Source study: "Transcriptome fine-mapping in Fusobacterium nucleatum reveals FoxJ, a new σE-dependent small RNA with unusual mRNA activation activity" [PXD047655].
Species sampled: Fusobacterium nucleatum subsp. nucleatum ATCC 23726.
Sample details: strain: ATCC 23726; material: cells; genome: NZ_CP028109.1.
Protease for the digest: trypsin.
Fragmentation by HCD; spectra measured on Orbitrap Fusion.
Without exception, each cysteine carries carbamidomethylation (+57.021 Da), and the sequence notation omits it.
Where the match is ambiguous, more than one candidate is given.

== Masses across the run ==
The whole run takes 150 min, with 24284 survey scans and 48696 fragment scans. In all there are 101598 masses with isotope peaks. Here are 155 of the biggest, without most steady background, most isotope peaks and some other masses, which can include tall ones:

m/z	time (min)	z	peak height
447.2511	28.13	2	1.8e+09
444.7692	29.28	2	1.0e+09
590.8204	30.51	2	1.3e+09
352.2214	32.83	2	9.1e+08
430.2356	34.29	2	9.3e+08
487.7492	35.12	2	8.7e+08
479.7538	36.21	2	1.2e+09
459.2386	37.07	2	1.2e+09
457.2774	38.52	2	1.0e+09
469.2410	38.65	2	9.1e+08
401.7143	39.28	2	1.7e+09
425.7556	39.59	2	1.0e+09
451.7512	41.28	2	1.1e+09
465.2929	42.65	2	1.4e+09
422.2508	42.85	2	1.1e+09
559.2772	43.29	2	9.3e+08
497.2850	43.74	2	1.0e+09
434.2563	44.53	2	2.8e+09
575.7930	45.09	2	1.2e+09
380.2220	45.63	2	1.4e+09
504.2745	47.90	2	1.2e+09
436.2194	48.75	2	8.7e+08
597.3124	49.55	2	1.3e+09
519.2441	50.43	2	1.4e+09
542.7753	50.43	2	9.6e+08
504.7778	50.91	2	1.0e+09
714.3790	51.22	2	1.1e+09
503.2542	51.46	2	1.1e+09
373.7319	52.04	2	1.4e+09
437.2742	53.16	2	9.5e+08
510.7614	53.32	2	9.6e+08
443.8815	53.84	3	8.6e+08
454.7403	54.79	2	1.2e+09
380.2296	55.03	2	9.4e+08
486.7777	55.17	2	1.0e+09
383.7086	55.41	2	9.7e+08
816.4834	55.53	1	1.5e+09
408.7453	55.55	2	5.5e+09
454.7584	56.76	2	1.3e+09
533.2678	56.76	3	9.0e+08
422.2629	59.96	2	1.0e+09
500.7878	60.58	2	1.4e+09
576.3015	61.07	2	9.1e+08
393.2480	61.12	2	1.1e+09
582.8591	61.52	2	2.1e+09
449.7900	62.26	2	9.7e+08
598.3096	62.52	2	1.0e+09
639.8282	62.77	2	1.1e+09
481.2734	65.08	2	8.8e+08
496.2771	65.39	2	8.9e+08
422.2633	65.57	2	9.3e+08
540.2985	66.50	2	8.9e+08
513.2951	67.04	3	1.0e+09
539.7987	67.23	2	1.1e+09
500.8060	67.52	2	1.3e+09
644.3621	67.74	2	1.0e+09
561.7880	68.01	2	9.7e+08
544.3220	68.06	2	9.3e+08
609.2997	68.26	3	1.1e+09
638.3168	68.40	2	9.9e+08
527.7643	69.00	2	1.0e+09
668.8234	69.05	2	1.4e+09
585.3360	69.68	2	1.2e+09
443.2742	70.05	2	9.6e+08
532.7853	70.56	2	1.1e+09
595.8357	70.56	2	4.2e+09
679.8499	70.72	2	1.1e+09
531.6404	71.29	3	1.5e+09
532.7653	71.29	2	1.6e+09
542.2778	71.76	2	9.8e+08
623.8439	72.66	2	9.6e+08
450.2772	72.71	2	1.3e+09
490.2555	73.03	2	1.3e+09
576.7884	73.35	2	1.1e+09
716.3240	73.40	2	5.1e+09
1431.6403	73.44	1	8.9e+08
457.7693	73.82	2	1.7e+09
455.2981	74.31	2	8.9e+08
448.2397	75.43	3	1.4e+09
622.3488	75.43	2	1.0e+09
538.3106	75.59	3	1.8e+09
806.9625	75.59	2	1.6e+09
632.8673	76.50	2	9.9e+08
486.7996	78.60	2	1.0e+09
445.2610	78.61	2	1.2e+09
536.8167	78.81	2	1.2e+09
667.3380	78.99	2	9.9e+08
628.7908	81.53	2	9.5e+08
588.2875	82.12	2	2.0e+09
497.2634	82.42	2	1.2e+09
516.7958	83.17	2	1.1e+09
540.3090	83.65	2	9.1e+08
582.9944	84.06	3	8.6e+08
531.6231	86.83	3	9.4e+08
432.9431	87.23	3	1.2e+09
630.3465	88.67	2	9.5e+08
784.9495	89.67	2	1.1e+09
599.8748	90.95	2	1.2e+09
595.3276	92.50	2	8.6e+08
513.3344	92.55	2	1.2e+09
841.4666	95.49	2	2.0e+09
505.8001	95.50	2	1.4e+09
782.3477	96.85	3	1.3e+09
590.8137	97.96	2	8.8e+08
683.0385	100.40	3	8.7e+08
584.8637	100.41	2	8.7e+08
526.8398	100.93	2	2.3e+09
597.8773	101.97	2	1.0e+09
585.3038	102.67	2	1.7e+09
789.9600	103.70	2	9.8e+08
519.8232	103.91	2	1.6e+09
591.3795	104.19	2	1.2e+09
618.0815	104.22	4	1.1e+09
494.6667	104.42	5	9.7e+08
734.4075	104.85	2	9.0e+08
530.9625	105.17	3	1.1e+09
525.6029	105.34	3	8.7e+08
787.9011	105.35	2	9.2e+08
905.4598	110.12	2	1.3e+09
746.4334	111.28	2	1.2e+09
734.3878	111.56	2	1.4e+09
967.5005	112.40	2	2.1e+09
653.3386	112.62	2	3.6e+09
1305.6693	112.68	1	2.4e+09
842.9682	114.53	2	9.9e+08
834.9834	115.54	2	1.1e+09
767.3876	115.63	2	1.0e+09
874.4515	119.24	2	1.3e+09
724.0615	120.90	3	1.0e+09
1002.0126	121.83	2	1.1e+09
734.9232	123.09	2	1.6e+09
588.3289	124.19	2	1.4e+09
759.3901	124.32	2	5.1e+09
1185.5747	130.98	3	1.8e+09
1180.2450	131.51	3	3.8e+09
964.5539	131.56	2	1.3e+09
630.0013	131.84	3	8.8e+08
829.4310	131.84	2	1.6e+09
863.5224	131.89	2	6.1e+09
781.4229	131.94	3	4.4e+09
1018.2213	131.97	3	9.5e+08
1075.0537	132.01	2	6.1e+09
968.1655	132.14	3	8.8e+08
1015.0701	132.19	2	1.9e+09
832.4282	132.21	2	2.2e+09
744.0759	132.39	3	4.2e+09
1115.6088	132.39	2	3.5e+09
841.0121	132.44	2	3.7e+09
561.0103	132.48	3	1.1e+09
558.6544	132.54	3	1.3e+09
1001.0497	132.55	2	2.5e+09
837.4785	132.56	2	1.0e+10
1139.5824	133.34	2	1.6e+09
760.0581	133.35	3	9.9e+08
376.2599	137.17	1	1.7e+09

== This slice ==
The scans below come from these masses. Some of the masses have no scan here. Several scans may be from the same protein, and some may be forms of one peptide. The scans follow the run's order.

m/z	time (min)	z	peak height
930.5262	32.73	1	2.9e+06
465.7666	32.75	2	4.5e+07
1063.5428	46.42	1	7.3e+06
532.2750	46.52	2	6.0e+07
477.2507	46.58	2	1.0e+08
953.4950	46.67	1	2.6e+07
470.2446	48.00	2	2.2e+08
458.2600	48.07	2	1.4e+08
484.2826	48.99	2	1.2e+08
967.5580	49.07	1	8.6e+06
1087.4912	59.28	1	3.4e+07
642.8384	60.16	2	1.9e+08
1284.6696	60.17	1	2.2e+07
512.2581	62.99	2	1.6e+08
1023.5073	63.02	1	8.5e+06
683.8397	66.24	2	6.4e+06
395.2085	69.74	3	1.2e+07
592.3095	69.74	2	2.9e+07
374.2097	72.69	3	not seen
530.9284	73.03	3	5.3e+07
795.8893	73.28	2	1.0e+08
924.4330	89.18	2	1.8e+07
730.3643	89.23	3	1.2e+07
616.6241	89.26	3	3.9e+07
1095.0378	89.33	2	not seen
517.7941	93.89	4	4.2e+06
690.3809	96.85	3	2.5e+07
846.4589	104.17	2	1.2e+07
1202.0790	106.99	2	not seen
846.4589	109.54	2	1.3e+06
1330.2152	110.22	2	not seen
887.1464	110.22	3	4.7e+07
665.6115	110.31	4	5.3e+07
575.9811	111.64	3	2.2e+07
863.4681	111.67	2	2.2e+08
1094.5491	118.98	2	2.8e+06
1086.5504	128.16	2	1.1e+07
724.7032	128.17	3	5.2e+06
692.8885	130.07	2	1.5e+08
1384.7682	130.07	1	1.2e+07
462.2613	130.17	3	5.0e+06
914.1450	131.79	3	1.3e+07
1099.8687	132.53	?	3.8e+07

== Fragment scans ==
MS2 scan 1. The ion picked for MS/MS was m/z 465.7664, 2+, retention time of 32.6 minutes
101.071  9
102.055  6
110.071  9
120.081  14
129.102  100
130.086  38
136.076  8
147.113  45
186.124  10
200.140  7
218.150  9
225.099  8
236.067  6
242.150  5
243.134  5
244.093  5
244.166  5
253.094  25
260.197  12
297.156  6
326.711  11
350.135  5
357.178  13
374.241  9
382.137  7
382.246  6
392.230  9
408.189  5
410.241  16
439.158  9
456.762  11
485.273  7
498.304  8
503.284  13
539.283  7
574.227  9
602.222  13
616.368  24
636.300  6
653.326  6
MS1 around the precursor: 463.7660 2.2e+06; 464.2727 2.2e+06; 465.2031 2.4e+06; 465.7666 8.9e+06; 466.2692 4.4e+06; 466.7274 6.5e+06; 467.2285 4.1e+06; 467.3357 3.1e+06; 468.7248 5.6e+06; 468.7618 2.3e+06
Ion assignments:
- 147.113: y1
- 260.197: y2
- 374.241: y3
- 503.284: y4
- 616.368: y5
- 129.102: y1-H2O
- 130.086: y1-NH3
- 485.273: y4-H2O
- 297.156: b3-H2O
- 410.241: b4-H2O
- 539.283: b5-H2O
- 653.326: b6-H2O
- 102.055: a1
- 456.762: prec-H2O²⁺
- 357.178: int. LEN
Best candidate: EGKLENLK
Estimated probability: 99%
Source protein: Glutamine--fructose-6-phosphate aminotransferase [isomerizing] (glmS, Q8RG65)

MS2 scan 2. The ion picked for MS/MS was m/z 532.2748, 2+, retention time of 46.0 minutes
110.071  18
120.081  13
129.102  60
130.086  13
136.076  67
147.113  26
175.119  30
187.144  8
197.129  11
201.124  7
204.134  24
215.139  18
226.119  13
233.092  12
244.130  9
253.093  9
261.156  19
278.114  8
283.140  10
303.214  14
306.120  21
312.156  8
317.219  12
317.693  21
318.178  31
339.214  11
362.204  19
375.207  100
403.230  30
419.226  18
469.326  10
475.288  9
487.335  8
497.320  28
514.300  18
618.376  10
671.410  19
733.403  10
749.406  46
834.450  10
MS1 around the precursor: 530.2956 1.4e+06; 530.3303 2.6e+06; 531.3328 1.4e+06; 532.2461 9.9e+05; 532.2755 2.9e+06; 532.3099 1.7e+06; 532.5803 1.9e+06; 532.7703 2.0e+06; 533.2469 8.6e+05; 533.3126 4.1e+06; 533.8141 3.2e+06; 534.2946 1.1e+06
Ion assignments:
- 147.113: y1
- 261.156: y2
- 362.204: y3
- 475.288: y4
- 671.410: y6
- 278.114: b2
- 129.102: y1-H2O
- 130.086: y1-NH3
- 244.130: y2-NH3
- 312.156: int. DPV
- 136.076: imm. Y
Best candidate: YNDPVITNK
Estimated probability: 99%
Source protein: Glutamine--fructose-6-phosphate aminotransferase [isomerizing] (glmS, Q8RG65)

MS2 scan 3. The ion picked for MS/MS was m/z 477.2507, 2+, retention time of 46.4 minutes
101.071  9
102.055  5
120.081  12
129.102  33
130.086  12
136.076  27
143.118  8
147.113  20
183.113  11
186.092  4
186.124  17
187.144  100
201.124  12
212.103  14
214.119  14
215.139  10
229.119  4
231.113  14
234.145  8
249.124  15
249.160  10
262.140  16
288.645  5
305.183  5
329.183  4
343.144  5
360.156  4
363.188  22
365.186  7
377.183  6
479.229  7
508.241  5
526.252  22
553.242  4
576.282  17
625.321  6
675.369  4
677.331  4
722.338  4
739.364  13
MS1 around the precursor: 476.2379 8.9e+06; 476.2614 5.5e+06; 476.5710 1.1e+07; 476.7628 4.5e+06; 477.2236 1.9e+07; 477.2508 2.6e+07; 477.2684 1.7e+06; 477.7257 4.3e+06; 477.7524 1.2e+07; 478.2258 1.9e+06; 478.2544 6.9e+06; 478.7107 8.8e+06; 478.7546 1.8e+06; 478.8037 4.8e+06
Ion assignments:
- 147.113: y1
- 262.140: y2
- 363.188: y3
- 526.252: y4
- 625.321: y5
- 739.364: y6
- 215.139: b2
- 329.183: b3
- 129.102: y1-H2O
- 130.086: y1-NH3
- 508.241: y4-H2O
- 722.338: y6-NH3
- 187.144: a2
- 186.124: int. NV-CO
- 214.119: int. NV
- 377.183: int. NVY
- 136.076: imm. Y
Best candidate: TLNVYTDK
Estimated probability: 99%
Source protein: Glutamine--fructose-6-phosphate aminotransferase [isomerizing] (glmS, Q8RG65)

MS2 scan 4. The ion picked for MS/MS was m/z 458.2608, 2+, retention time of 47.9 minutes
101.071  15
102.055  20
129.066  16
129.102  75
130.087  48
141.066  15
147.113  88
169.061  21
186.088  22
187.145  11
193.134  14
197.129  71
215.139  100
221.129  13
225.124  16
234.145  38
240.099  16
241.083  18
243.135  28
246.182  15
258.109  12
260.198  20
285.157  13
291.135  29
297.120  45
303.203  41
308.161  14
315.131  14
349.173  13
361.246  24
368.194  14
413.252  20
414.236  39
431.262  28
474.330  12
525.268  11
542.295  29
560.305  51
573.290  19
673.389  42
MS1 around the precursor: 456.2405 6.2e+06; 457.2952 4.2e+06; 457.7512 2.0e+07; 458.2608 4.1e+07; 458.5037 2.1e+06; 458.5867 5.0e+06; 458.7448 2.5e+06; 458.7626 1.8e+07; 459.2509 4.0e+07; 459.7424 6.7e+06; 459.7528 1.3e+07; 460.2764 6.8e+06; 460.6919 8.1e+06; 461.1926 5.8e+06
Ion assignments:
- 147.113: y1
- 246.182: y2
- 303.203: y3
- 431.262: y4
- 560.305: y5
- 673.389: y6
- 243.135: b2
- 129.102: y1-H2O
- 130.087: y1-NH3
- 413.252: y4-H2O
- 414.236: y4-NH3
- 542.295: y5-H2O
- 225.124: b2-H2O
- 102.055: a1
- 215.139: a2
- 186.088: int. QG
- 240.099: int. EQ-H2O
- 258.109: int. EQ
- 285.157: int. QGV
- 297.120: int. EQG-H2O
- 315.131: int. EQG
- 101.071: imm. Q
Best candidate: ELLEQGVK
Estimated probability: 99%
Source protein: Glutamine--fructose-6-phosphate aminotransferase [isomerizing] (glmS, Q8RG65)

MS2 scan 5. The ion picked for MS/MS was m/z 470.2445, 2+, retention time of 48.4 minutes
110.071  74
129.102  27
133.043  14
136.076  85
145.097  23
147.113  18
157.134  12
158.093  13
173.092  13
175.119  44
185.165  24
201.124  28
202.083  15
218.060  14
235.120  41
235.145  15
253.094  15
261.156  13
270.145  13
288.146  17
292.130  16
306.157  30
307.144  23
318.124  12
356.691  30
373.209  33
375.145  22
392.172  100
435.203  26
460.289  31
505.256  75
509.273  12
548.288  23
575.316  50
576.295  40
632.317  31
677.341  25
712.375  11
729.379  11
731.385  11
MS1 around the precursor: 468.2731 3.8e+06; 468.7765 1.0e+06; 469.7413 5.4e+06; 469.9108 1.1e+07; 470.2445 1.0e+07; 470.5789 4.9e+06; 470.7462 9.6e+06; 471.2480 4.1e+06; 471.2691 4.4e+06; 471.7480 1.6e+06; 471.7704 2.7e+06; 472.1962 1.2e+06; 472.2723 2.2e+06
Ion assignments:
- 147.113: y1
- 307.144: y2
- 435.203: y4
- 548.288: y5
- 292.130: b3
- 129.102: y1-H2O
- 133.043: imm. C(cam)
- 136.076: imm. Y
Best candidate: GAYVIGACK via the M+1 peak
Estimated probability: 85%
Source protein: a variant or close relative of Glutamine--fructose-6-phosphate aminotransferase [isomerizing] (glmS, Q8RG65)

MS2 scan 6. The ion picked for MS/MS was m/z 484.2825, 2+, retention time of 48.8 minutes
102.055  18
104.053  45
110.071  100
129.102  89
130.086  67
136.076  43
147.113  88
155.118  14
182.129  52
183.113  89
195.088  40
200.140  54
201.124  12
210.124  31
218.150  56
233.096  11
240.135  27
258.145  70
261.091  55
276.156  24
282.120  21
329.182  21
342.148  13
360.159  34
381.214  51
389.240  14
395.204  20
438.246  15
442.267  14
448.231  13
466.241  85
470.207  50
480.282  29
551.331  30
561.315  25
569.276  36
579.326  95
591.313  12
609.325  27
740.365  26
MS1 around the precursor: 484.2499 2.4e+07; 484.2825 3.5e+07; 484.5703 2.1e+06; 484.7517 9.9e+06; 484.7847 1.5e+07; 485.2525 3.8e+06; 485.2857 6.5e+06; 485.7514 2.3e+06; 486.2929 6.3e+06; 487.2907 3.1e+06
Ion assignments:
- 147.113: y1
- 276.156: y2
- 389.240: y3
- 195.088: b2
- 282.120: b3
- 395.204: b4
- 466.241: b5
- 579.326: b6
- 129.102: y1-H2O
- 130.086: y1-NH3
- 258.145: y2-H2O
- 448.231: b5-H2O
- 561.315: b6-H2O
- 438.246: a5
- 551.331: a6
- 183.113: int. SI-H2O
- 201.124: int. SI
- 329.182: int. GSIA
- 102.055: imm. E
- 110.071: imm. H
Best candidate: HGSIALIEK
Estimated probability: 99%
Source protein: Glutamine--fructose-6-phosphate aminotransferase [isomerizing] (glmS, Q8RG65)
Likely interfering peptide: QVMEVYAK/2 at m/z 484.25, with y2 218.150, y3 381.214, y4 480.282, y5 609.325, y6 740.365

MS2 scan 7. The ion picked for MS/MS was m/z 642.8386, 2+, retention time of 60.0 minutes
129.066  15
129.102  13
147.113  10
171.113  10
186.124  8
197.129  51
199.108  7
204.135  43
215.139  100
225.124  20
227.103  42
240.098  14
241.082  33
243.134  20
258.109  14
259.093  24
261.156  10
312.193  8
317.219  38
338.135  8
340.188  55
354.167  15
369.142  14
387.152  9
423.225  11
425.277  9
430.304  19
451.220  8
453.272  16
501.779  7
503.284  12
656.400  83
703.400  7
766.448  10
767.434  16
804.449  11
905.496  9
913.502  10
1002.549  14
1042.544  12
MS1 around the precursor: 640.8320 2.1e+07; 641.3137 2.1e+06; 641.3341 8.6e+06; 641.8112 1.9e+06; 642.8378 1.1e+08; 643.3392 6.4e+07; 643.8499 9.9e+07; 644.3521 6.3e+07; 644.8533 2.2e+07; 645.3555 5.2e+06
Ion assignments:
- 147.113: y1
- 204.135: y2
- 317.219: y3
- 430.304: y4
- 656.400: y6
- 913.502: y8
- 1042.544: y9
- 243.134: b2
- 129.102: y1-H2O
- 186.124: y2-H2O
- 766.448: y7-H2O
- 767.434: y7-NH3
- 225.124: b2-H2O
- 354.167: b3-H2O
- 215.139: a2
- 171.113: int. IG
- 199.108: int. PE-CO
- 227.103: int. PE
- 240.098: int. EQ-H2O
- 241.082: int. EE-H2O
- 258.109: int. EQ
- 259.093: int. EE
- 340.188: int. PEI
- 369.142: int. EEQ-H2O
- 387.152: int. EEQ
- 453.272: int. PEII
Best candidate: EIEEQPEIIGK
Estimated probability: 99%
Source protein: a variant or close relative of Glutamine--fructose-6-phosphate aminotransferase [isomerizing] (glmS, Q8RG65)

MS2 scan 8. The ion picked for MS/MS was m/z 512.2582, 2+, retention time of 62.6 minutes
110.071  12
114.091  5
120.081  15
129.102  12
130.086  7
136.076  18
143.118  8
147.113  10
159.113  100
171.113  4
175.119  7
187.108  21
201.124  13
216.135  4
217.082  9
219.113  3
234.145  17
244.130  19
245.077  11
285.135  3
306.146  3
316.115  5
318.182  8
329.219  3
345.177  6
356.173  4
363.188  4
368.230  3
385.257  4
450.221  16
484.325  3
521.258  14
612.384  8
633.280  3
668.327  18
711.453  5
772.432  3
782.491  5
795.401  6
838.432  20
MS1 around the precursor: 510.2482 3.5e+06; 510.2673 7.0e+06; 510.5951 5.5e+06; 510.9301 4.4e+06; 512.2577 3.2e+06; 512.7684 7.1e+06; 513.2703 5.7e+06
Ion assignments:
- 147.113: y1
- 633.280: b6
- 129.102: y1-H2O
- 130.086: y1-NH3
- 110.071: imm. H
- 120.081: imm. F
- 136.076: imm. Y
Best candidate: GGYAHFMIK
Estimated probability: 90%
Source protein: Glutamine--fructose-6-phosphate aminotransferase [isomerizing] (glmS, Q8RG65)
Likely interfering peptide: SVGLFASESK/2 at m/z 512.77, with b2 187.108, y2 234.145, b3 244.130, y3 363.188, y4 450.221, y5 521.258, y6 668.327, y8 838.432

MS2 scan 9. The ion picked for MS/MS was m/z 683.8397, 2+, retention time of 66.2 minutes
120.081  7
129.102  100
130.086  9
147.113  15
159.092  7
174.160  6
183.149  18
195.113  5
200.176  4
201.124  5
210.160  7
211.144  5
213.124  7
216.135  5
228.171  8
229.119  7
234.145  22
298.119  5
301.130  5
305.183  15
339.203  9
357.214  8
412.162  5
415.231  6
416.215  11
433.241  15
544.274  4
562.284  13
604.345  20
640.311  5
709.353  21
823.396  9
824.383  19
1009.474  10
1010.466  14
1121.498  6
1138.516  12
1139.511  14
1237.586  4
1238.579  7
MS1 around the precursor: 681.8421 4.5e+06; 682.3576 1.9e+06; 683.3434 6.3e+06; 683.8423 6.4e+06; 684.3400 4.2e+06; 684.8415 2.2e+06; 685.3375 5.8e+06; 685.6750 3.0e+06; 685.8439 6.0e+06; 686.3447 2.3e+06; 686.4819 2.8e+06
Ion assignments:
- 147.113: y1
- 234.145: y2
- 305.183: y3
- 433.241: y4
- 562.284: y5
- 709.353: y6
- 823.396: y7
- 1009.474: y8
- 1138.516: y9
- 1237.586: y10
- 228.171: b2
- 357.214: b3
- 129.102: y1-H2O
- 130.086: y1-NH3
- 216.135: y2-H2O
- 415.231: y4-H2O
- 416.215: y4-NH3
- 544.274: y5-H2O
- 1121.498: y9-NH3
- 210.160: b2-H2O
- 211.144: b2-NH3
- 339.203: b3-H2O
- 640.311: b5-NH3
- 200.176: a2
- 201.124: int. VE-CO
- 229.119: int. VE
- 301.130: int. WN
- 120.081: imm. F
- 159.092: imm. W
- 1139.511: y9 13C
- 1238.579: y10 13C
Best candidate: KVEWNFEQASK via the M+1 peak
Estimated probability: 65%
Lower-ranked matches: KVEWN[+0.9840]FEQASK (20%)
Source protein: Glutamine--fructose-6-phosphate aminotransferase [isomerizing] (glmS, Q8RG65)

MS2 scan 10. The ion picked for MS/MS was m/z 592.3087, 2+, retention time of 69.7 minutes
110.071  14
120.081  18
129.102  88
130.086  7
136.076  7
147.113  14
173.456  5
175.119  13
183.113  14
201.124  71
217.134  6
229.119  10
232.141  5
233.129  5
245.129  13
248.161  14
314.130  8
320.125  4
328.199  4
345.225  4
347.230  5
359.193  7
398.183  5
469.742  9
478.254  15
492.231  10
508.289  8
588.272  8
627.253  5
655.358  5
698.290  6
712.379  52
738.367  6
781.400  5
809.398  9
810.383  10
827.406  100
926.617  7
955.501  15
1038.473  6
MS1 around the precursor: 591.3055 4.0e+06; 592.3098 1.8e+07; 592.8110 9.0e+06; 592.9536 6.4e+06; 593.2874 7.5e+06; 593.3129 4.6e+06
Ion assignments:
- 175.119: y1
- 232.141: y2
- 345.225: y3
- 508.289: y4
- 655.358: y5
- 712.379: y6
- 827.406: y7
- 955.501: y8
- 478.254: y8²⁺
- 229.119: b2
- 328.199: y3-NH3
- 810.383: y7-NH3
- 469.742: y8-NH3²⁺
- 201.124: a2
- 320.125: int. N[+0.9840]GF
- 120.081: imm. F
- 136.076: imm. Y
Best candidate: DIKN[+0.9840]GFYLGR
Estimated probability: 99%
Source protein: Glutamine--fructose-6-phosphate aminotransferase [isomerizing] (glmS, Q8RG65)

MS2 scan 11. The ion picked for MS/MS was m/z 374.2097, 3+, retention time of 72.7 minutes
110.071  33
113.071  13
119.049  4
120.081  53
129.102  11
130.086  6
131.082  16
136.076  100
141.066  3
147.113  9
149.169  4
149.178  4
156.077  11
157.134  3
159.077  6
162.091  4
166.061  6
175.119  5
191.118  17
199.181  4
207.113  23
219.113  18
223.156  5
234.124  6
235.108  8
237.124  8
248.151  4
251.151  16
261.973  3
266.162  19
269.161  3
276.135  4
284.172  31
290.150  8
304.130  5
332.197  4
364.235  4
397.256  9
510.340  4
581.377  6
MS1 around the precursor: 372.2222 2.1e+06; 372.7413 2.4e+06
Ion assignments:
- 147.113: y1
- 284.172: y2
- 397.256: y3
- 510.340: y4
- 581.377: y5
- 159.077: b2
- 129.102: y1-H2O
- 130.086: y1-NH3
- 266.162: y2-H2O
- 141.066: b2-H2O
- 304.130: b3-H2O
- 131.082: a2
- 191.118: int. AF-CO
- 207.113: int. YA-CO
- 219.113: int. AF
- 223.156: int. IH-CO
- 235.108: int. YA
- 251.151: int. IH
- 290.150: int. AFA
- 332.197: int. FAI
- 364.235: int. IIH
- 110.071: imm. H
- 120.081: imm. F
- 136.076: imm. Y
Best candidate: GTYAFAIIHK
Estimated probability: 99%
Source protein: Glutamine--fructose-6-phosphate aminotransferase [isomerizing] (glmS, Q8RG65)

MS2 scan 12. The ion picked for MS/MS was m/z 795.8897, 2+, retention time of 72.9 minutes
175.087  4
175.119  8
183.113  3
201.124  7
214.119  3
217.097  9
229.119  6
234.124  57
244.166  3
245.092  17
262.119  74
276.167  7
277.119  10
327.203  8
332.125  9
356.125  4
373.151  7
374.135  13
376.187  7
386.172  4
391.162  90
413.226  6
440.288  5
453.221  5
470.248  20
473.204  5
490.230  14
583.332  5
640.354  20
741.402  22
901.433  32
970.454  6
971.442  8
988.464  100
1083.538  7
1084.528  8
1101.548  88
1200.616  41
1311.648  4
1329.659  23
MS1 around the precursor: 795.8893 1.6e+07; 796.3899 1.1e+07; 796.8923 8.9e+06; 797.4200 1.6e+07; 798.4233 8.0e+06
Ion assignments:
- 175.119: y1
- 276.167: y2
- 413.226: y3
- 470.248: y4
- 583.332: y5
- 640.354: y6
- 741.402: y7
- 901.433: y8
- 988.464: y9
- 1101.548: y10
- 1200.616: y11
- 1329.659: y12
- 262.119: b2
- 391.162: b3
- 490.230: b4
- 453.221: y4-NH3
- 970.454: y9-H2O
- 971.442: y9-NH3
- 1083.538: y10-H2O
- 1084.528: y10-NH3
- 1311.648: y12-H2O
- 245.092: b2-NH3
- 373.151: b3-H2O
- 374.135: b3-NH3
- 473.204: b4-NH3
- 234.124: a2
- 183.113: int. LS-H2O
- 201.124: int. LS
- 229.119: int. EV
- 277.119: int. FE
- 376.187: int. FEV
Best candidate: NFEVLSCTGIGHTR
Estimated probability: 99%
Source protein: Glutamine--fructose-6-phosphate aminotransferase [isomerizing] (glmS, Q8RG65)

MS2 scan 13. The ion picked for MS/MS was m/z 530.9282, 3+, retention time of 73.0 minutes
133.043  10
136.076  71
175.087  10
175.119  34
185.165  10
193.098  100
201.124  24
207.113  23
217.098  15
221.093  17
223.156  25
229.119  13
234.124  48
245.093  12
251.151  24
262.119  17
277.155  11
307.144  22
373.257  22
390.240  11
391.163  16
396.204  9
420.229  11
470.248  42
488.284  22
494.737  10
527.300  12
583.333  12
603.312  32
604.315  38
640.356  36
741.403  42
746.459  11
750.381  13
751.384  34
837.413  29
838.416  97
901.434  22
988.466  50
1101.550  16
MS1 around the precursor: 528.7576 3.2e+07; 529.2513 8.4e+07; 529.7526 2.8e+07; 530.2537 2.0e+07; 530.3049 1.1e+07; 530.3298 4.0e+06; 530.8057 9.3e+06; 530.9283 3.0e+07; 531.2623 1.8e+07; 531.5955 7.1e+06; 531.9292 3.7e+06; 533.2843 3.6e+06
The same neutral mass as scan 12, in a different charge state and at about the same time. Shared peaks include that scan's y1, y4, y5, y6, y7, y8, y9 and y10.
Ion assignments:
- 175.119: y1
- 470.248: y4
- 583.333: y5
- 640.356: y6
- 741.403: y7
- 901.434: y8
- 988.466: y9
- 494.737: y9²⁺
- 1101.550: y10
- 262.119: b2
- 391.163: b3
- 603.312: b5
- 396.204: y3-NH3
- 245.093: b2-NH3
- 234.124: a2
- 133.043: imm. C(cam)
Best candidate: NFEVLSCTGIGHTR
Estimated probability: 99%
Source protein: Glutamine--fructose-6-phosphate aminotransferase [isomerizing] (glmS, Q8RG65)

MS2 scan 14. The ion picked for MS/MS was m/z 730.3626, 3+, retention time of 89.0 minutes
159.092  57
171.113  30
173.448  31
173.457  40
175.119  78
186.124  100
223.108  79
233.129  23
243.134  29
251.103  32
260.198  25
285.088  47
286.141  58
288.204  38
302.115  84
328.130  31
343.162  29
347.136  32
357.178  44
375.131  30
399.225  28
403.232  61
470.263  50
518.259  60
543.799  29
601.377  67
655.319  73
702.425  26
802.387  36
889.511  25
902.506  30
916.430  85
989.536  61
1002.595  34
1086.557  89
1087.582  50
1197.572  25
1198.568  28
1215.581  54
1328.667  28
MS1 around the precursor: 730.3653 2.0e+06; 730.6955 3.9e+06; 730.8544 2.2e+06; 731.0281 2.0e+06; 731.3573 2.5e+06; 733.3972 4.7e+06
Ion assignments:
- 175.119: y1
- 403.232: y3
- 518.259: y4
- 655.319: y5
- 802.387: y6
- 916.430: y7
- 1215.581: y10
- 1328.667: y11
- 1197.572: y10-H2O
- 186.124: a2
- 1198.568: y10-H2O 13C
Best candidate: NVKFDEQLEGINFHDIDR
Estimated probability: 90%
Source protein: Glutamine--fructose-6-phosphate aminotransferase [isomerizing] (glmS, Q8RG65)
Likely interfering peptide: WDAPSAETPLMIK/2 at m/z 729.87, with y2 260.198, b2 302.115, y5 601.377, y6 702.425, y8 902.506, y9 989.536

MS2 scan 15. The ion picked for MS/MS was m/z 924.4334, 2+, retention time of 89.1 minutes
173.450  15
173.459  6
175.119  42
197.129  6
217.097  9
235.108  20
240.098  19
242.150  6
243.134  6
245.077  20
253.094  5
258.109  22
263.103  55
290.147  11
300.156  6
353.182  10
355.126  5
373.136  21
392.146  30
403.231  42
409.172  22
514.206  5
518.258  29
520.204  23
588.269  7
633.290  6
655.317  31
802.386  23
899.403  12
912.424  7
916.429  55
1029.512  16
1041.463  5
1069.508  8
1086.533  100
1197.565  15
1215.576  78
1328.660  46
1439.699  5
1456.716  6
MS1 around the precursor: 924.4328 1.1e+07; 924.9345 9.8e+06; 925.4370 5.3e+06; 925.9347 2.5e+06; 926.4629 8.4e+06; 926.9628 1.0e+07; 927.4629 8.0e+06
Relative to scan 14, the neutral mass is about 341.21 Da lighter. The peaks in common include scan 14's y1, y3, y4, y5, y6, y7, y10 and y11.
Ion assignments:
- 175.119: y1
- 290.147: y2
- 403.231: y3
- 518.258: y4
- 655.317: y5
- 802.386: y6
- 916.429: y7
- 1029.512: y8
- 1086.533: y9
- 1215.576: y10
- 1328.660: y11
- 1456.716: y12
- 263.103: b2
- 392.146: b3
- 520.204: b4
- 633.290: b5
- 899.403: y7-NH3
- 1069.508: y9-NH3
- 1197.565: y10-H2O
- 1439.699: y12-NH3
- 235.108: a2
- 240.098: int. EQ-H2O
- 242.150: int. QL
- 243.134: int. LE
- 245.077: int. DE
- 253.094: int. HD
- 258.109: int. EQ
- 300.156: int. LEG
- 355.126: int. DEQ-H2O
- 373.136: int. DEQ
- 514.206: int. NFHD
Best candidate: FDEQLEGINFHDIDR
Estimated probability: 99%
Source protein: Glutamine--fructose-6-phosphate aminotransferase [isomerizing] (glmS, Q8RG65)

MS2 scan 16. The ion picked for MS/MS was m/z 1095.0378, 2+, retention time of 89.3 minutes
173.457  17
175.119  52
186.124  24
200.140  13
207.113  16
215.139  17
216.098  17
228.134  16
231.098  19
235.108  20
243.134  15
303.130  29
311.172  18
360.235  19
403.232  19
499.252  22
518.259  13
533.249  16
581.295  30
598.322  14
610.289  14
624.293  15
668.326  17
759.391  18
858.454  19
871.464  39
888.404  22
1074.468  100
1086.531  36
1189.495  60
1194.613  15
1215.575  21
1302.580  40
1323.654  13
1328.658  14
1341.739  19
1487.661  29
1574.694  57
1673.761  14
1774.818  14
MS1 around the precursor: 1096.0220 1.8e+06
The same neutral mass as scan 14, in a different charge state and at about the same time. Shared peaks include scan 14's y1, y3, y4, y10 and y11.
Ion assignments:
- 175.119: y1
- 403.232: y3
- 518.259: y4
- 1086.531: y9
- 1215.575: y10
- 1328.658: y11
- 186.124: a2
Best candidate: NVKFDEQLEGINFHDIDR
Estimated probability: 90%
Source protein: Glutamine--fructose-6-phosphate aminotransferase [isomerizing] (glmS, Q8RG65)

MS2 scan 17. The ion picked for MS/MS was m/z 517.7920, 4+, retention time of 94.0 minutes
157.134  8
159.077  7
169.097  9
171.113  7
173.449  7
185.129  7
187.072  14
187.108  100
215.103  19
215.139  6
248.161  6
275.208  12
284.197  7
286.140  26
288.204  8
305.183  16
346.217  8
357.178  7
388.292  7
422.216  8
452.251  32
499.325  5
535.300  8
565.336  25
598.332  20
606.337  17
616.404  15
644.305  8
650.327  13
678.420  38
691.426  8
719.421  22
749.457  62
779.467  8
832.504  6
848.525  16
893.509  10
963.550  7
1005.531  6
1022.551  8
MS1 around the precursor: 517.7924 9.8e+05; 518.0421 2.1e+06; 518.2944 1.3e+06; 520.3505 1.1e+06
Ion assignments:
- 275.208: y2
- 388.292: y3
- 616.404: y5
- 779.467: y6
- 893.509: y7
- 1022.551: y8
- 215.103: b2
- 286.140: b3
- 499.325: y4-H2O
- 1005.531: y8-NH3
- 187.108: a2
- 284.197: int. VAL
- 357.178: int. IEN
- 422.216: int. IHNG
Best candidate: DVALIHNGIIENYVEIKK
Estimated probability: 90%
Source protein: Glutamine--fructose-6-phosphate aminotransferase [isomerizing] (glmS, Q8RG65)

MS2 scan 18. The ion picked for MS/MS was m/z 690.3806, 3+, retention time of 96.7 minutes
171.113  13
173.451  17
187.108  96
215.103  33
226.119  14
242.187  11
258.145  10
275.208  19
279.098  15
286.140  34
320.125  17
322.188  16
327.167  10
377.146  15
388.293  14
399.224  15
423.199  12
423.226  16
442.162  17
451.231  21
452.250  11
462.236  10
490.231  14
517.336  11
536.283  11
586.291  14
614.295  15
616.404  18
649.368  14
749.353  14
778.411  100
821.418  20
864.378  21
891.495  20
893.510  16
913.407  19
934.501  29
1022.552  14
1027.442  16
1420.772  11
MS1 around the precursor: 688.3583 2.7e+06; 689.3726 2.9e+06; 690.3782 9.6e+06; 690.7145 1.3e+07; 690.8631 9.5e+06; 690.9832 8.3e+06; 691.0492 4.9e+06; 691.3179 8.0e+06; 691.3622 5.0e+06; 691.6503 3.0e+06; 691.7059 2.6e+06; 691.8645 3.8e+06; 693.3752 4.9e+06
Compared with scan 17, this peptide measures about 0.98 Da heavier. Shared peaks include scan 17's b2, b3, y2, y3, y5, y7 and y8.
Ion assignments:
- 275.208: y2
- 388.293: y3
- 517.336: y4
- 616.404: y5
- 893.510: y7
- 1022.552: y8
- 1420.772: y12
- 215.103: b2
- 286.140: b3
- 399.224: b4
- 649.368: b6
- 821.418: b8
- 934.501: b9
- 187.108: a2
- 258.145: a3
- 171.113: int. VA
- 242.187: int. IK
- 423.199: int. IHN[+0.9840]G
Best candidate: DVALIHN[+0.9840]GIIENYVEIKK
Estimated probability: 95%
Source protein: Glutamine--fructose-6-phosphate aminotransferase [isomerizing] (glmS, Q8RG65)

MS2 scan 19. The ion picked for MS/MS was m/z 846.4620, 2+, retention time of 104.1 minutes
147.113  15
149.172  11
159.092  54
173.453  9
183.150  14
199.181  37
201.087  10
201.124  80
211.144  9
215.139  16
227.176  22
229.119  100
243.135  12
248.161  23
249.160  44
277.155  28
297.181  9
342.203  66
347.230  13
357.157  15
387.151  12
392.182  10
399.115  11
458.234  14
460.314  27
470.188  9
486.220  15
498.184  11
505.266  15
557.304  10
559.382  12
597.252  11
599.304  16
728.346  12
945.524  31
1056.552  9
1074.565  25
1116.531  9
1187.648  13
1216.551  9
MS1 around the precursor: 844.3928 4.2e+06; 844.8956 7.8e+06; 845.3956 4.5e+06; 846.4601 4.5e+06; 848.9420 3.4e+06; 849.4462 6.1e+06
Ion assignments:
- 147.113: y1
- 248.161: y2
- 347.230: y3
- 460.314: y4
- 559.382: y5
- 945.524: y9
- 1074.565: y10
- 1187.648: y11
- 229.119: b2
- 342.203: b3
- 505.266: b4
- 1056.552: y10-H2O
- 201.124: a2
- 199.181: int. II-CO
- 215.139: int. LE-CO
- 227.176: int. II
- 243.135: int. LE
- 249.160: int. IY-CO
- 277.155: int. IY
- 387.151: int. DGDV
Best candidate: DIIYLEDGDVVLVTK
Estimated probability: 99%
Source protein: Glutamine--fructose-6-phosphate aminotransferase [isomerizing] (glmS, Q8RG65)

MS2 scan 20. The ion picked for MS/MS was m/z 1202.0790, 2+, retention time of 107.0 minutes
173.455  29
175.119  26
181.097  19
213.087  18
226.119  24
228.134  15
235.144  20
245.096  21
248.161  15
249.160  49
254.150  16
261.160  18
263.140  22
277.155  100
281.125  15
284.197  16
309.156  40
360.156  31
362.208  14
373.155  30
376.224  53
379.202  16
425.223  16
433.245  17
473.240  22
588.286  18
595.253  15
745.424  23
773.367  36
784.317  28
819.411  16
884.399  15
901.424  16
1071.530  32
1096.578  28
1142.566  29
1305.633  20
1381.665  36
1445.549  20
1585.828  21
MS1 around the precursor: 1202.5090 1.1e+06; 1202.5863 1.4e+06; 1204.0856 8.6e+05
Ion assignments:
- 425.223: y3
- 588.286: y4
- 773.367: y6
- 901.424: y7
- 1071.530: y9
- 1142.566: y10
- 1305.633: y11
- 277.155: b2
- 376.224: b3
- 884.399: y7-NH3
- 249.160: a2
- 362.208: int. YVV
- 433.245: int. YVVA
Best candidate: IYVVACGTAYYAGLQGQYFMK
Estimated probability: 90%
Source protein: a variant or close relative of Glutamine--fructose-6-phosphate aminotransferase [isomerizing] (glmS, Q8RG65)

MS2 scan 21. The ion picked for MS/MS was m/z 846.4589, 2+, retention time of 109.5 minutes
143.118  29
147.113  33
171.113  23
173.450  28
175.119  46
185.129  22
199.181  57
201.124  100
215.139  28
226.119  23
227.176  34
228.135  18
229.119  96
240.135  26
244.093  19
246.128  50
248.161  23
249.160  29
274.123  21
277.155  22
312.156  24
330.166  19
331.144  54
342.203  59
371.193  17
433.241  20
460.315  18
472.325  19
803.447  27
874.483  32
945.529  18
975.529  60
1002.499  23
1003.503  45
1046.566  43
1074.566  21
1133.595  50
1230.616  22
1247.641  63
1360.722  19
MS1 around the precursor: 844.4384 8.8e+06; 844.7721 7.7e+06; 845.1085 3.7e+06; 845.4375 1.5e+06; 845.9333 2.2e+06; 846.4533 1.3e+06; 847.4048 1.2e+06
The same precursor as scan 19, but 5 min later. Shared peaks include that scan's b2, b3, y1, y2, y4, y9 and y10.
Ion assignments:
- 147.113: y1
- 248.161: y2
- 460.315: y4
- 945.529: y9
- 1074.566: y10
- 229.119: b2
- 342.203: b3
- 201.124: a2
- 371.193: int. GDVV
Best candidate: DIIYLEDGDVVLVTK
Estimated probability: 99%
Source protein: Glutamine--fructose-6-phosphate aminotransferase [isomerizing] (glmS, Q8RG65)

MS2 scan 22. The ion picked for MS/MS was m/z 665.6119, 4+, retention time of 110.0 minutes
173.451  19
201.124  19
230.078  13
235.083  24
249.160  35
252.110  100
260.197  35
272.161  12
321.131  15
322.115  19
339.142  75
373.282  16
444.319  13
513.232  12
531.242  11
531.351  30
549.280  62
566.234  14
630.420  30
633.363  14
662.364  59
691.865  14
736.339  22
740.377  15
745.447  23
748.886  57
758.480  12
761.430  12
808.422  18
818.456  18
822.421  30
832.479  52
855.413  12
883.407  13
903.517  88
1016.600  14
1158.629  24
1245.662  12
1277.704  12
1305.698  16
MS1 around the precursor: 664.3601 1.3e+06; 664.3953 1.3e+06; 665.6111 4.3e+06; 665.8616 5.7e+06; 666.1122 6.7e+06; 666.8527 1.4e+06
Ion assignments:
- 260.197: y2
- 373.282: y3
- 444.319: y4
- 531.351: y5
- 630.420: y6
- 745.447: y7
- 832.479: y8
- 903.517: y9
- 1016.600: y10
- 1277.704: y12
- 252.110: b2
- 339.142: b3
- 549.280: b5
- 662.364: b6
- 761.430: b7
- 818.456: b8
- 691.865: b13²⁺
- 748.886: b14²⁺
- 822.421: b15²⁺
- 235.083: b2-NH3
- 321.131: b3-H2O
- 322.115: b3-NH3
- 740.377: b14-NH3²⁺
- 272.161: int. IAS
Best candidate: NHSPLIVGLGEHQNFIASDVSAILK
Estimated probability: 99%
Source protein: Glutamine--fructose-6-phosphate aminotransferase [isomerizing] (glmS, Q8RG65)

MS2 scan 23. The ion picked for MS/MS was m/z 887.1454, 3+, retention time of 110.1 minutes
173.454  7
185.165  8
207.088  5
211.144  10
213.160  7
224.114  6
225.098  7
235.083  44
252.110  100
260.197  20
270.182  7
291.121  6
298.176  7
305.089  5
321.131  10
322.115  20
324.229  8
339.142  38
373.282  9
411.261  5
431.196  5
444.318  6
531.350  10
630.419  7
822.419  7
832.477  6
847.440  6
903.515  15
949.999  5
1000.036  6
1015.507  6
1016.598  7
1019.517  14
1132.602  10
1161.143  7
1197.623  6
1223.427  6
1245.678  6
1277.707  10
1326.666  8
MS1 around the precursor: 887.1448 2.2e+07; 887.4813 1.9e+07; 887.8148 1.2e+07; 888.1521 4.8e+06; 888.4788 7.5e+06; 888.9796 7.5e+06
Same neutral mass as scan 22, in a different charge state and at about the same time. Shared peaks include that scan's y3, y4, y5, y6, y8, y9, y10 and y12.
Ion assignments:
- 260.197: y2
- 373.282: y3
- 444.318: y4
- 531.350: y5
- 630.419: y6
- 832.477: y8
- 903.515: y9
- 1016.598: y10
- 1277.707: y12
- 949.999: y18²⁺
- 1161.143: y22²⁺
- 252.110: b2
- 339.142: b3
- 822.419: b15²⁺
- 1015.507: b19²⁺
- 235.083: b2-NH3
- 321.131: b3-H2O
- 322.115: b3-NH3
- 224.114: a2
- 207.088: int. HS-H2O
- 211.144: int. PL
- 225.098: int. HS
- 298.176: int. SPL
- 324.229: int. PLI
- 411.261: int. SPLI
Best candidate: NHSPLIVGLGEHQNFIASDVSAILK
Estimated probability: 99%
Source protein: Glutamine--fructose-6-phosphate aminotransferase [isomerizing] (glmS, Q8RG65)
Likely interfering peptide: VIGMELITACQAIDLK/2 at m/z 887.98, with b2 213.160, b3 270.182, y7 847.440, y9 1019.517, y10 1132.602

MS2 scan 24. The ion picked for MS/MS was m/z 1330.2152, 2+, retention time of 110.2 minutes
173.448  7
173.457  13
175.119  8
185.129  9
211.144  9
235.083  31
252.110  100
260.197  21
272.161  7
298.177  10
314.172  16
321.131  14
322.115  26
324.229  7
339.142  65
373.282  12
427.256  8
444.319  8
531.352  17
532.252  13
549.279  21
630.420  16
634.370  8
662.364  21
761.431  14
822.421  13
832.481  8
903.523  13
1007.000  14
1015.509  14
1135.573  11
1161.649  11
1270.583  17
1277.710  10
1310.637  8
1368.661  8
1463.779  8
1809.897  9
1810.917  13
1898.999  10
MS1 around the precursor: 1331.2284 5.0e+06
Same neutral mass as scan 23, in a different charge state and at about the same time. The peaks in common include scan 23's y2, y3, y4, y5, y6, y8, y9 and y12.
Ion assignments:
- 260.197: y2
- 373.282: y3
- 444.319: y4
- 531.352: y5
- 630.420: y6
- 832.481: y8
- 903.523: y9
- 1277.710: y12
- 1898.999: y18
- 252.110: b2
- 339.142: b3
- 549.279: b5
- 662.364: b6
- 761.431: b7
- 822.421: b15²⁺
- 1015.509: b19²⁺
- 235.083: b2-NH3
- 321.131: b3-H2O
- 322.115: b3-NH3
- 532.252: b5-NH3
- 1810.917: b17-NH3
- 1007.000: b19-NH3²⁺
- 1135.573: b22-NH3²⁺
- 634.370: a6
- 185.129: int. IA
- 211.144: int. PL
- 272.161: int. IAS
- 298.177: int. SPL
- 324.229: int. PLI
Best candidate: NHSPLIVGLGEHQNFIASDVSAILK
Estimated probability: 99%
Source protein: Glutamine--fructose-6-phosphate aminotransferase [isomerizing] (glmS, Q8RG65)

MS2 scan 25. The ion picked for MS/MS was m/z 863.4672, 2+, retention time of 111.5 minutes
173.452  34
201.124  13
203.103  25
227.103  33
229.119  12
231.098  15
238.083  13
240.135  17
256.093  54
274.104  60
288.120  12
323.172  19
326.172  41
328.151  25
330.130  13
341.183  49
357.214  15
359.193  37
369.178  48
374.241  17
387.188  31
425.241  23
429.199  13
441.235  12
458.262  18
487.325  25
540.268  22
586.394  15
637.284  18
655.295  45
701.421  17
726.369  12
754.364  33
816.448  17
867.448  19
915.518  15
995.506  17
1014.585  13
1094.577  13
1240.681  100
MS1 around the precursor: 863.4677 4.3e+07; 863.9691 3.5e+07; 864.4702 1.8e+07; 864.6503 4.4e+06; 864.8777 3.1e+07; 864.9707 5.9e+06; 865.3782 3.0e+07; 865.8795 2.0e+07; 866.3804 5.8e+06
Ion assignments:
- 374.241: y3
- 487.325: y4
- 586.394: y5
- 701.421: y6
- 816.448: y7
- 915.518: y8
- 458.262: y8²⁺
- 1014.585: y9
- 1240.681: y11
- 274.104: b3
- 387.188: b4
- 357.214: y3-NH3
- 256.093: b3-H2O
- 369.178: b4-H2O
- 359.193: a4
- 201.124: int. SL
- 227.103: int. PE
- 229.119: int. EV
- 326.172: int. VPE
- 330.130: int. VDD
- 425.241: int. VPEV
- 429.199: int. VVDD
- 540.268: int. PEVVD
- 655.295: int. PEVVDD
Best candidate: EGSLVPEVVDDVIQVK
Estimated probability: 99%
Source protein: Glutamine--fructose-6-phosphate aminotransferase [isomerizing] (glmS, Q8RG65)

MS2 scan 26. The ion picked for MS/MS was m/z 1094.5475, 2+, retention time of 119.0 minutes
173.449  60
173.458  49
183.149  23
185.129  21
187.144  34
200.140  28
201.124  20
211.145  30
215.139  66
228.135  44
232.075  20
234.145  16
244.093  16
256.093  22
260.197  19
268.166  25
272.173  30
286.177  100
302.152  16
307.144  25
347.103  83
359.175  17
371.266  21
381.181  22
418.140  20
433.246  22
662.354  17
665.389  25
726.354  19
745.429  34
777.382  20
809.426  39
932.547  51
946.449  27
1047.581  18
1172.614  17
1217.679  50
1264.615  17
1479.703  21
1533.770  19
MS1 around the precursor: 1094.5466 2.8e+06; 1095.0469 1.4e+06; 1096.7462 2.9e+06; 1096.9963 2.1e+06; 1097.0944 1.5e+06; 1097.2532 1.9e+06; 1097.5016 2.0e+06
Ion assignments:
- 381.181: y3
- 726.354: y6
- 215.139: b2
- 286.177: b3
- 662.354: y6-CH4SO
- 777.382: y7-CH4SO
- 1264.615: y12-CH4SO
- 1479.703: y14-CH4SO
- 268.166: b3-H2O
- 187.144: a2
Best candidate: TLAIFVSQSGETIDTLMSM[+15.9949]K
Estimated probability: 55%
Source protein: Glutamine--fructose-6-phosphate aminotransferase [isomerizing] (glmS, Q8RG65), if the peptide is right

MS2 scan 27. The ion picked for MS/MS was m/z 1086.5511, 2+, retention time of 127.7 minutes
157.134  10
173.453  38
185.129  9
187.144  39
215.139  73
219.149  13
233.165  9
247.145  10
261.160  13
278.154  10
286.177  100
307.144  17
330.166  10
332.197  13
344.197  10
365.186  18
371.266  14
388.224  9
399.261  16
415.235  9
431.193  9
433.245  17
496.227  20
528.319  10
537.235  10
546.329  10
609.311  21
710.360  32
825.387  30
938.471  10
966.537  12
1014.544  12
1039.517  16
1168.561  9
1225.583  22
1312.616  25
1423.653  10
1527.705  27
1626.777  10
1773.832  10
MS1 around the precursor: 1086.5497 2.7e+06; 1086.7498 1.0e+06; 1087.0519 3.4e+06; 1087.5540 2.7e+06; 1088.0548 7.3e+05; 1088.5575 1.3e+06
Ion assignments:
- 278.154: y2
- 365.186: y3
- 496.227: y4
- 609.311: y5
- 710.360: y6
- 825.387: y7
- 938.471: y8
- 1039.517: y9
- 1168.561: y10
- 1225.583: y11
- 1312.616: y12
- 1527.705: y14
- 1626.777: y15
- 1773.832: y16
- 215.139: b2
- 286.177: b3
- 399.261: b4
- 546.329: b5
- 1423.653: y13-NH3
- 528.319: b5-H2O
- 187.144: a2
- 371.266: a4
- 157.134: int. LA-CO
- 185.129: int. LA
- 219.149: int. FV-CO
- 233.165: int. IF-CO
- 247.145: int. FV
- 261.160: int. IF
- 330.166: int. TID
- 332.197: int. AIF
Best candidate: TLAIFVSQSGETIDTLMSMK
Estimated probability: 99%
Source protein: Glutamine--fructose-6-phosphate aminotransferase [isomerizing] (glmS, Q8RG65)

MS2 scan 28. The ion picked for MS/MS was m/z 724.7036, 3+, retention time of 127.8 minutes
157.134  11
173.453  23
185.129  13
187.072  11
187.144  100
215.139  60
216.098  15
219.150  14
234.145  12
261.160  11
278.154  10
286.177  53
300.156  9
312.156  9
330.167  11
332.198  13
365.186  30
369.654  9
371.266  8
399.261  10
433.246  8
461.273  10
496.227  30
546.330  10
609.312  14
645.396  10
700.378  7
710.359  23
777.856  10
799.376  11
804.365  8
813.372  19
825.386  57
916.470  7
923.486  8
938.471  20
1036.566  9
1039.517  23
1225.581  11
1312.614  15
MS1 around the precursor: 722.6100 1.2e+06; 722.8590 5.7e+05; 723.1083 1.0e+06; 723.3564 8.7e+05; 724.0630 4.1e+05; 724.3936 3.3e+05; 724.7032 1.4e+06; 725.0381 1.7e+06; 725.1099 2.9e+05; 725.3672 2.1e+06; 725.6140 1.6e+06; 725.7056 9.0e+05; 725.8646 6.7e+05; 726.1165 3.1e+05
Same neutral mass as scan 27, at another charge and at about the same time. Shared peaks include scan 27's y4, y5, y6, y7, y8, y9, y11 and y12.
Ion assignments:
- 278.154: y2
- 365.186: y3
- 496.227: y4
- 609.312: y5
- 710.359: y6
- 825.386: y7
- 938.471: y8
- 1039.517: y9
- 1225.581: y11
- 1312.614: y12
- 215.139: b2
- 286.177: b3
- 399.261: b4
- 546.330: b5
- 645.396: b6
- 187.144: a2
- 371.266: a4
- 157.134: int. LA-CO
- 185.129: int. LA
- 187.072: int. GE
- 216.098: int. SQ
- 261.160: int. IF
- 312.156: int. TID-H2O
- 330.167: int. TID
- 332.198: int. AIF
Best candidate: TLAIFVSQSGETIDTLMSMK
Estimated probability: 99%
Source protein: Glutamine--fructose-6-phosphate aminotransferase [isomerizing] (glmS, Q8RG65)

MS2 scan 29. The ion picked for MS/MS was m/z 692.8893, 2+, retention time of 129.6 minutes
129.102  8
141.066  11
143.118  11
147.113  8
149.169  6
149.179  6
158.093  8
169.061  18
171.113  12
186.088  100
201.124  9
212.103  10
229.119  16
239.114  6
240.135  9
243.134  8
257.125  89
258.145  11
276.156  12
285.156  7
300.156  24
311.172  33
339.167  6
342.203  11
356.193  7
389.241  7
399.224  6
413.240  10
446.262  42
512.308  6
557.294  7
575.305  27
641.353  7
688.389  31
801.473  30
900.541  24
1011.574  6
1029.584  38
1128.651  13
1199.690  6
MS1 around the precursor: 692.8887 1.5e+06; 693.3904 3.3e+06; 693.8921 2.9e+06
Ion assignments:
- 147.113: y1
- 276.156: y2
- 389.241: y3
- 446.262: y4
- 575.305: y5
- 688.389: y6
- 801.473: y7
- 900.541: y8
- 1029.584: y9
- 1128.651: y10
- 1199.690: y11
- 186.088: b2
- 257.125: b3
- 356.193: b4
- 129.102: y1-H2O
- 258.145: y2-H2O
- 557.294: y5-H2O
- 1011.574: y9-H2O
- 169.061: b2-NH3
- 239.114: b3-H2O
- 339.167: b4-NH3
- 158.093: a2
- 143.118: int. AV-CO
- 171.113: int. AV
- 201.124: int. VE-CO
- 229.119: int. VE
- 243.134: int. LE
- 285.156: int. NAV
- 300.156: int. AVE
- 342.203: int. EVL
- 399.224: int. AVEV
- 413.240: int. LLEG
Best candidate: ANAVEVLLEGLEK
Estimated probability: 99%
Source protein: Glutamine--fructose-6-phosphate aminotransferase [isomerizing] (glmS, Q8RG65)

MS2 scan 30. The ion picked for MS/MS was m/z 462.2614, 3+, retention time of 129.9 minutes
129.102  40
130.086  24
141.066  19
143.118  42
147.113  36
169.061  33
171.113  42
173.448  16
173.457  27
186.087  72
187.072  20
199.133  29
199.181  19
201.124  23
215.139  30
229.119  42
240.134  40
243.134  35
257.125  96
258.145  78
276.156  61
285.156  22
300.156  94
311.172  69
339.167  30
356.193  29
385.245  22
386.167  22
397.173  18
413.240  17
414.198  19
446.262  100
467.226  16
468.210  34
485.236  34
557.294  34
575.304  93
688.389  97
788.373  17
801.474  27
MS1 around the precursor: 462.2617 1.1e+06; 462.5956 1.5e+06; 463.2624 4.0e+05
Same neutral mass as scan 29, in a different charge state and at about the same time. Shared peaks include scan 29's b3, b4, y1, y2, y4, y5, y6 and y7.
Ion assignments:
- 147.113: y1
- 276.156: y2
- 446.262: y4
- 575.304: y5
- 688.389: y6
- 801.474: y7
- 186.087: b2
- 257.125: b3
- 356.193: b4
- 485.236: b5
- 129.102: y1-H2O
- 130.086: y1-NH3
- 258.145: y2-H2O
- 557.294: y5-H2O
- 169.061: b2-NH3
- 339.167: b4-NH3
- 467.226: b5-H2O
- 468.210: b5-NH3
- 143.118: int. AV-CO
- 171.113: int. AV
- 187.072: int. EG
- 201.124: int. VE-CO
- 215.139: int. LE-CO
- 229.119: int. VE
- 243.134: int. LE
- 285.156: int. NAV
- 300.156: int. AVE
- 413.240: int. LLEG
- 414.198: int. NAVE
Best candidate: ANAVEVLLEGLEK
Estimated probability: 99%
Source protein: Glutamine--fructose-6-phosphate aminotransferase [isomerizing] (glmS, Q8RG65)

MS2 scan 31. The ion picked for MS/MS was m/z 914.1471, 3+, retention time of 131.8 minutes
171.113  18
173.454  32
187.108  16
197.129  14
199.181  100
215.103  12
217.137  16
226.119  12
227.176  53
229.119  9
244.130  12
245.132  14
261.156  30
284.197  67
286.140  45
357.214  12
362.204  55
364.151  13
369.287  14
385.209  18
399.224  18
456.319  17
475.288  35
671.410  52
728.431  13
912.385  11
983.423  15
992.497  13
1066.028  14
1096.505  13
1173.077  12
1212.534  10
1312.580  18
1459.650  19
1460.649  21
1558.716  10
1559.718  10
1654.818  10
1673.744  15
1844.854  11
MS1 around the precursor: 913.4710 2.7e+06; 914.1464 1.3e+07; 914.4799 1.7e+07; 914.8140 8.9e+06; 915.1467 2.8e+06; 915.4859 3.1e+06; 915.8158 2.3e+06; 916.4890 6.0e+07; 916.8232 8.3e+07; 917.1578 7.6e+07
Against scan 2, the neutral mass is about 1676.88 Da heavier. Shared peaks include that scan's y2, y3, y4 and y6.
Ion assignments:
- 261.156: y2
- 362.204: y3
- 475.288: y4
- 671.410: y6
- 227.176: b2
- 284.197: b3
- 244.130: y2-NH3
- 385.209: y7-NH3²⁺
- 199.181: a2
- 171.113: int. LG
- 187.108: int. DV-CO
- 197.129: int. PV
- 215.103: int. DV
- 229.119: int. ID
- 286.140: int. GID
- 364.151: int. FTD
- 399.224: int. LGID
Best candidate: LLGIDVFTDIASEFRYNDPVITNK
Estimated probability: 90%
Source protein: Glutamine--fructose-6-phosphate aminotransferase [isomerizing] (glmS, Q8RG65)

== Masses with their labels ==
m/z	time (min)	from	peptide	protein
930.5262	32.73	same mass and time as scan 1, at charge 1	EGKLENLK	glmS
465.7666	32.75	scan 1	EGKLENLK	glmS
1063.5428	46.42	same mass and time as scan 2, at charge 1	YNDPVITNK	glmS
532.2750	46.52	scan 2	YNDPVITNK	glmS
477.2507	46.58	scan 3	TLNVYTDK	glmS
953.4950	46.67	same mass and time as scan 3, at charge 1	TLNVYTDK	glmS
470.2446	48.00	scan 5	GAYVIGACK via the M+1 peak	a variant or close relative of glmS
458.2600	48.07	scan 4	ELLEQGVK	glmS
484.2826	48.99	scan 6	HGSIALIEK	glmS
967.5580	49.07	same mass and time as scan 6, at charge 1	HGSIALIEK	glmS
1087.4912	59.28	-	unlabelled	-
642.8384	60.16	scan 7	EIEEQPEIIGK	a variant or close relative of glmS
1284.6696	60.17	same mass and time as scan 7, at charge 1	EIEEQPEIIGK	a variant or close relative of glmS
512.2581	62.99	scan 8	GGYAHFMIK	glmS
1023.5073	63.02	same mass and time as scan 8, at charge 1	GGYAHFMIK	glmS
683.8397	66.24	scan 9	KVEWNFEQASK via the M+1 peak (uncertain)	glmS
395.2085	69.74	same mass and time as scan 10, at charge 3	DIKN[+0.9840]GFYLGR	glmS
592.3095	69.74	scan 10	DIKN[+0.9840]GFYLGR	glmS
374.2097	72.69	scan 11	GTYAFAIIHK	glmS
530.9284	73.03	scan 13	NFEVLSCTGIGHTR	glmS
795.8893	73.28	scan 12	NFEVLSCTGIGHTR	glmS
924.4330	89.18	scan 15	FDEQLEGINFHDIDR	glmS
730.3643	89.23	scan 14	NVKFDEQLEGINFHDIDR	glmS
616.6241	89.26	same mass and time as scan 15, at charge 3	FDEQLEGINFHDIDR	glmS
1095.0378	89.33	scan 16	NVKFDEQLEGINFHDIDR	glmS
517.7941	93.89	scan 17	DVALIHNGIIENYVEIKK	glmS
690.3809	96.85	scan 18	DVALIHN[+0.9840]GIIENYVEIKK	glmS
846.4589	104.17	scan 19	DIIYLEDGDVVLVTK	glmS
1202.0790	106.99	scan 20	IYVVACGTAYYAGLQGQYFMK	a variant or close relative of glmS
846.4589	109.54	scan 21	DIIYLEDGDVVLVTK	glmS
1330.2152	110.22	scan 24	NHSPLIVGLGEHQNFIASDVSAILK	glmS
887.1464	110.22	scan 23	NHSPLIVGLGEHQNFIASDVSAILK	glmS
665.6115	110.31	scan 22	NHSPLIVGLGEHQNFIASDVSAILK	glmS
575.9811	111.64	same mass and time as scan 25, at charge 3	EGSLVPEVVDDVIQVK	glmS
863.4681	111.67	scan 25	EGSLVPEVVDDVIQVK	glmS
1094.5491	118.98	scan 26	TLAIFVSQSGETIDTLMSM[+15.9949]K (uncertain)	glmS, if the peptide is right
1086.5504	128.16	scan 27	TLAIFVSQSGETIDTLMSMK	glmS
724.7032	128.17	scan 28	TLAIFVSQSGETIDTLMSMK	glmS
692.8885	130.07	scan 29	ANAVEVLLEGLEK	glmS
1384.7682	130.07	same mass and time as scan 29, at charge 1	ANAVEVLLEGLEK	glmS
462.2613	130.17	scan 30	ANAVEVLLEGLEK	glmS
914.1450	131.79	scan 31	LLGIDVFTDIASEFRYNDPVITNK	glmS
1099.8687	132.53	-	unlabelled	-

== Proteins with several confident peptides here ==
- Scans 1, 2, 3, 4, 5, 6, 7, 8, 9, 10, 11, 12, 13, 14, 15, 16, 17, 18, 19, 20, 21, 22, 23, 24, 25, 27, 28, 29, 30 and 31: 22 peptides of Glutamine--fructose-6-phosphate aminotransferase [isomerizing] (glmS, Q8RG65) or of its close relatives. Scan 26 may belong here too.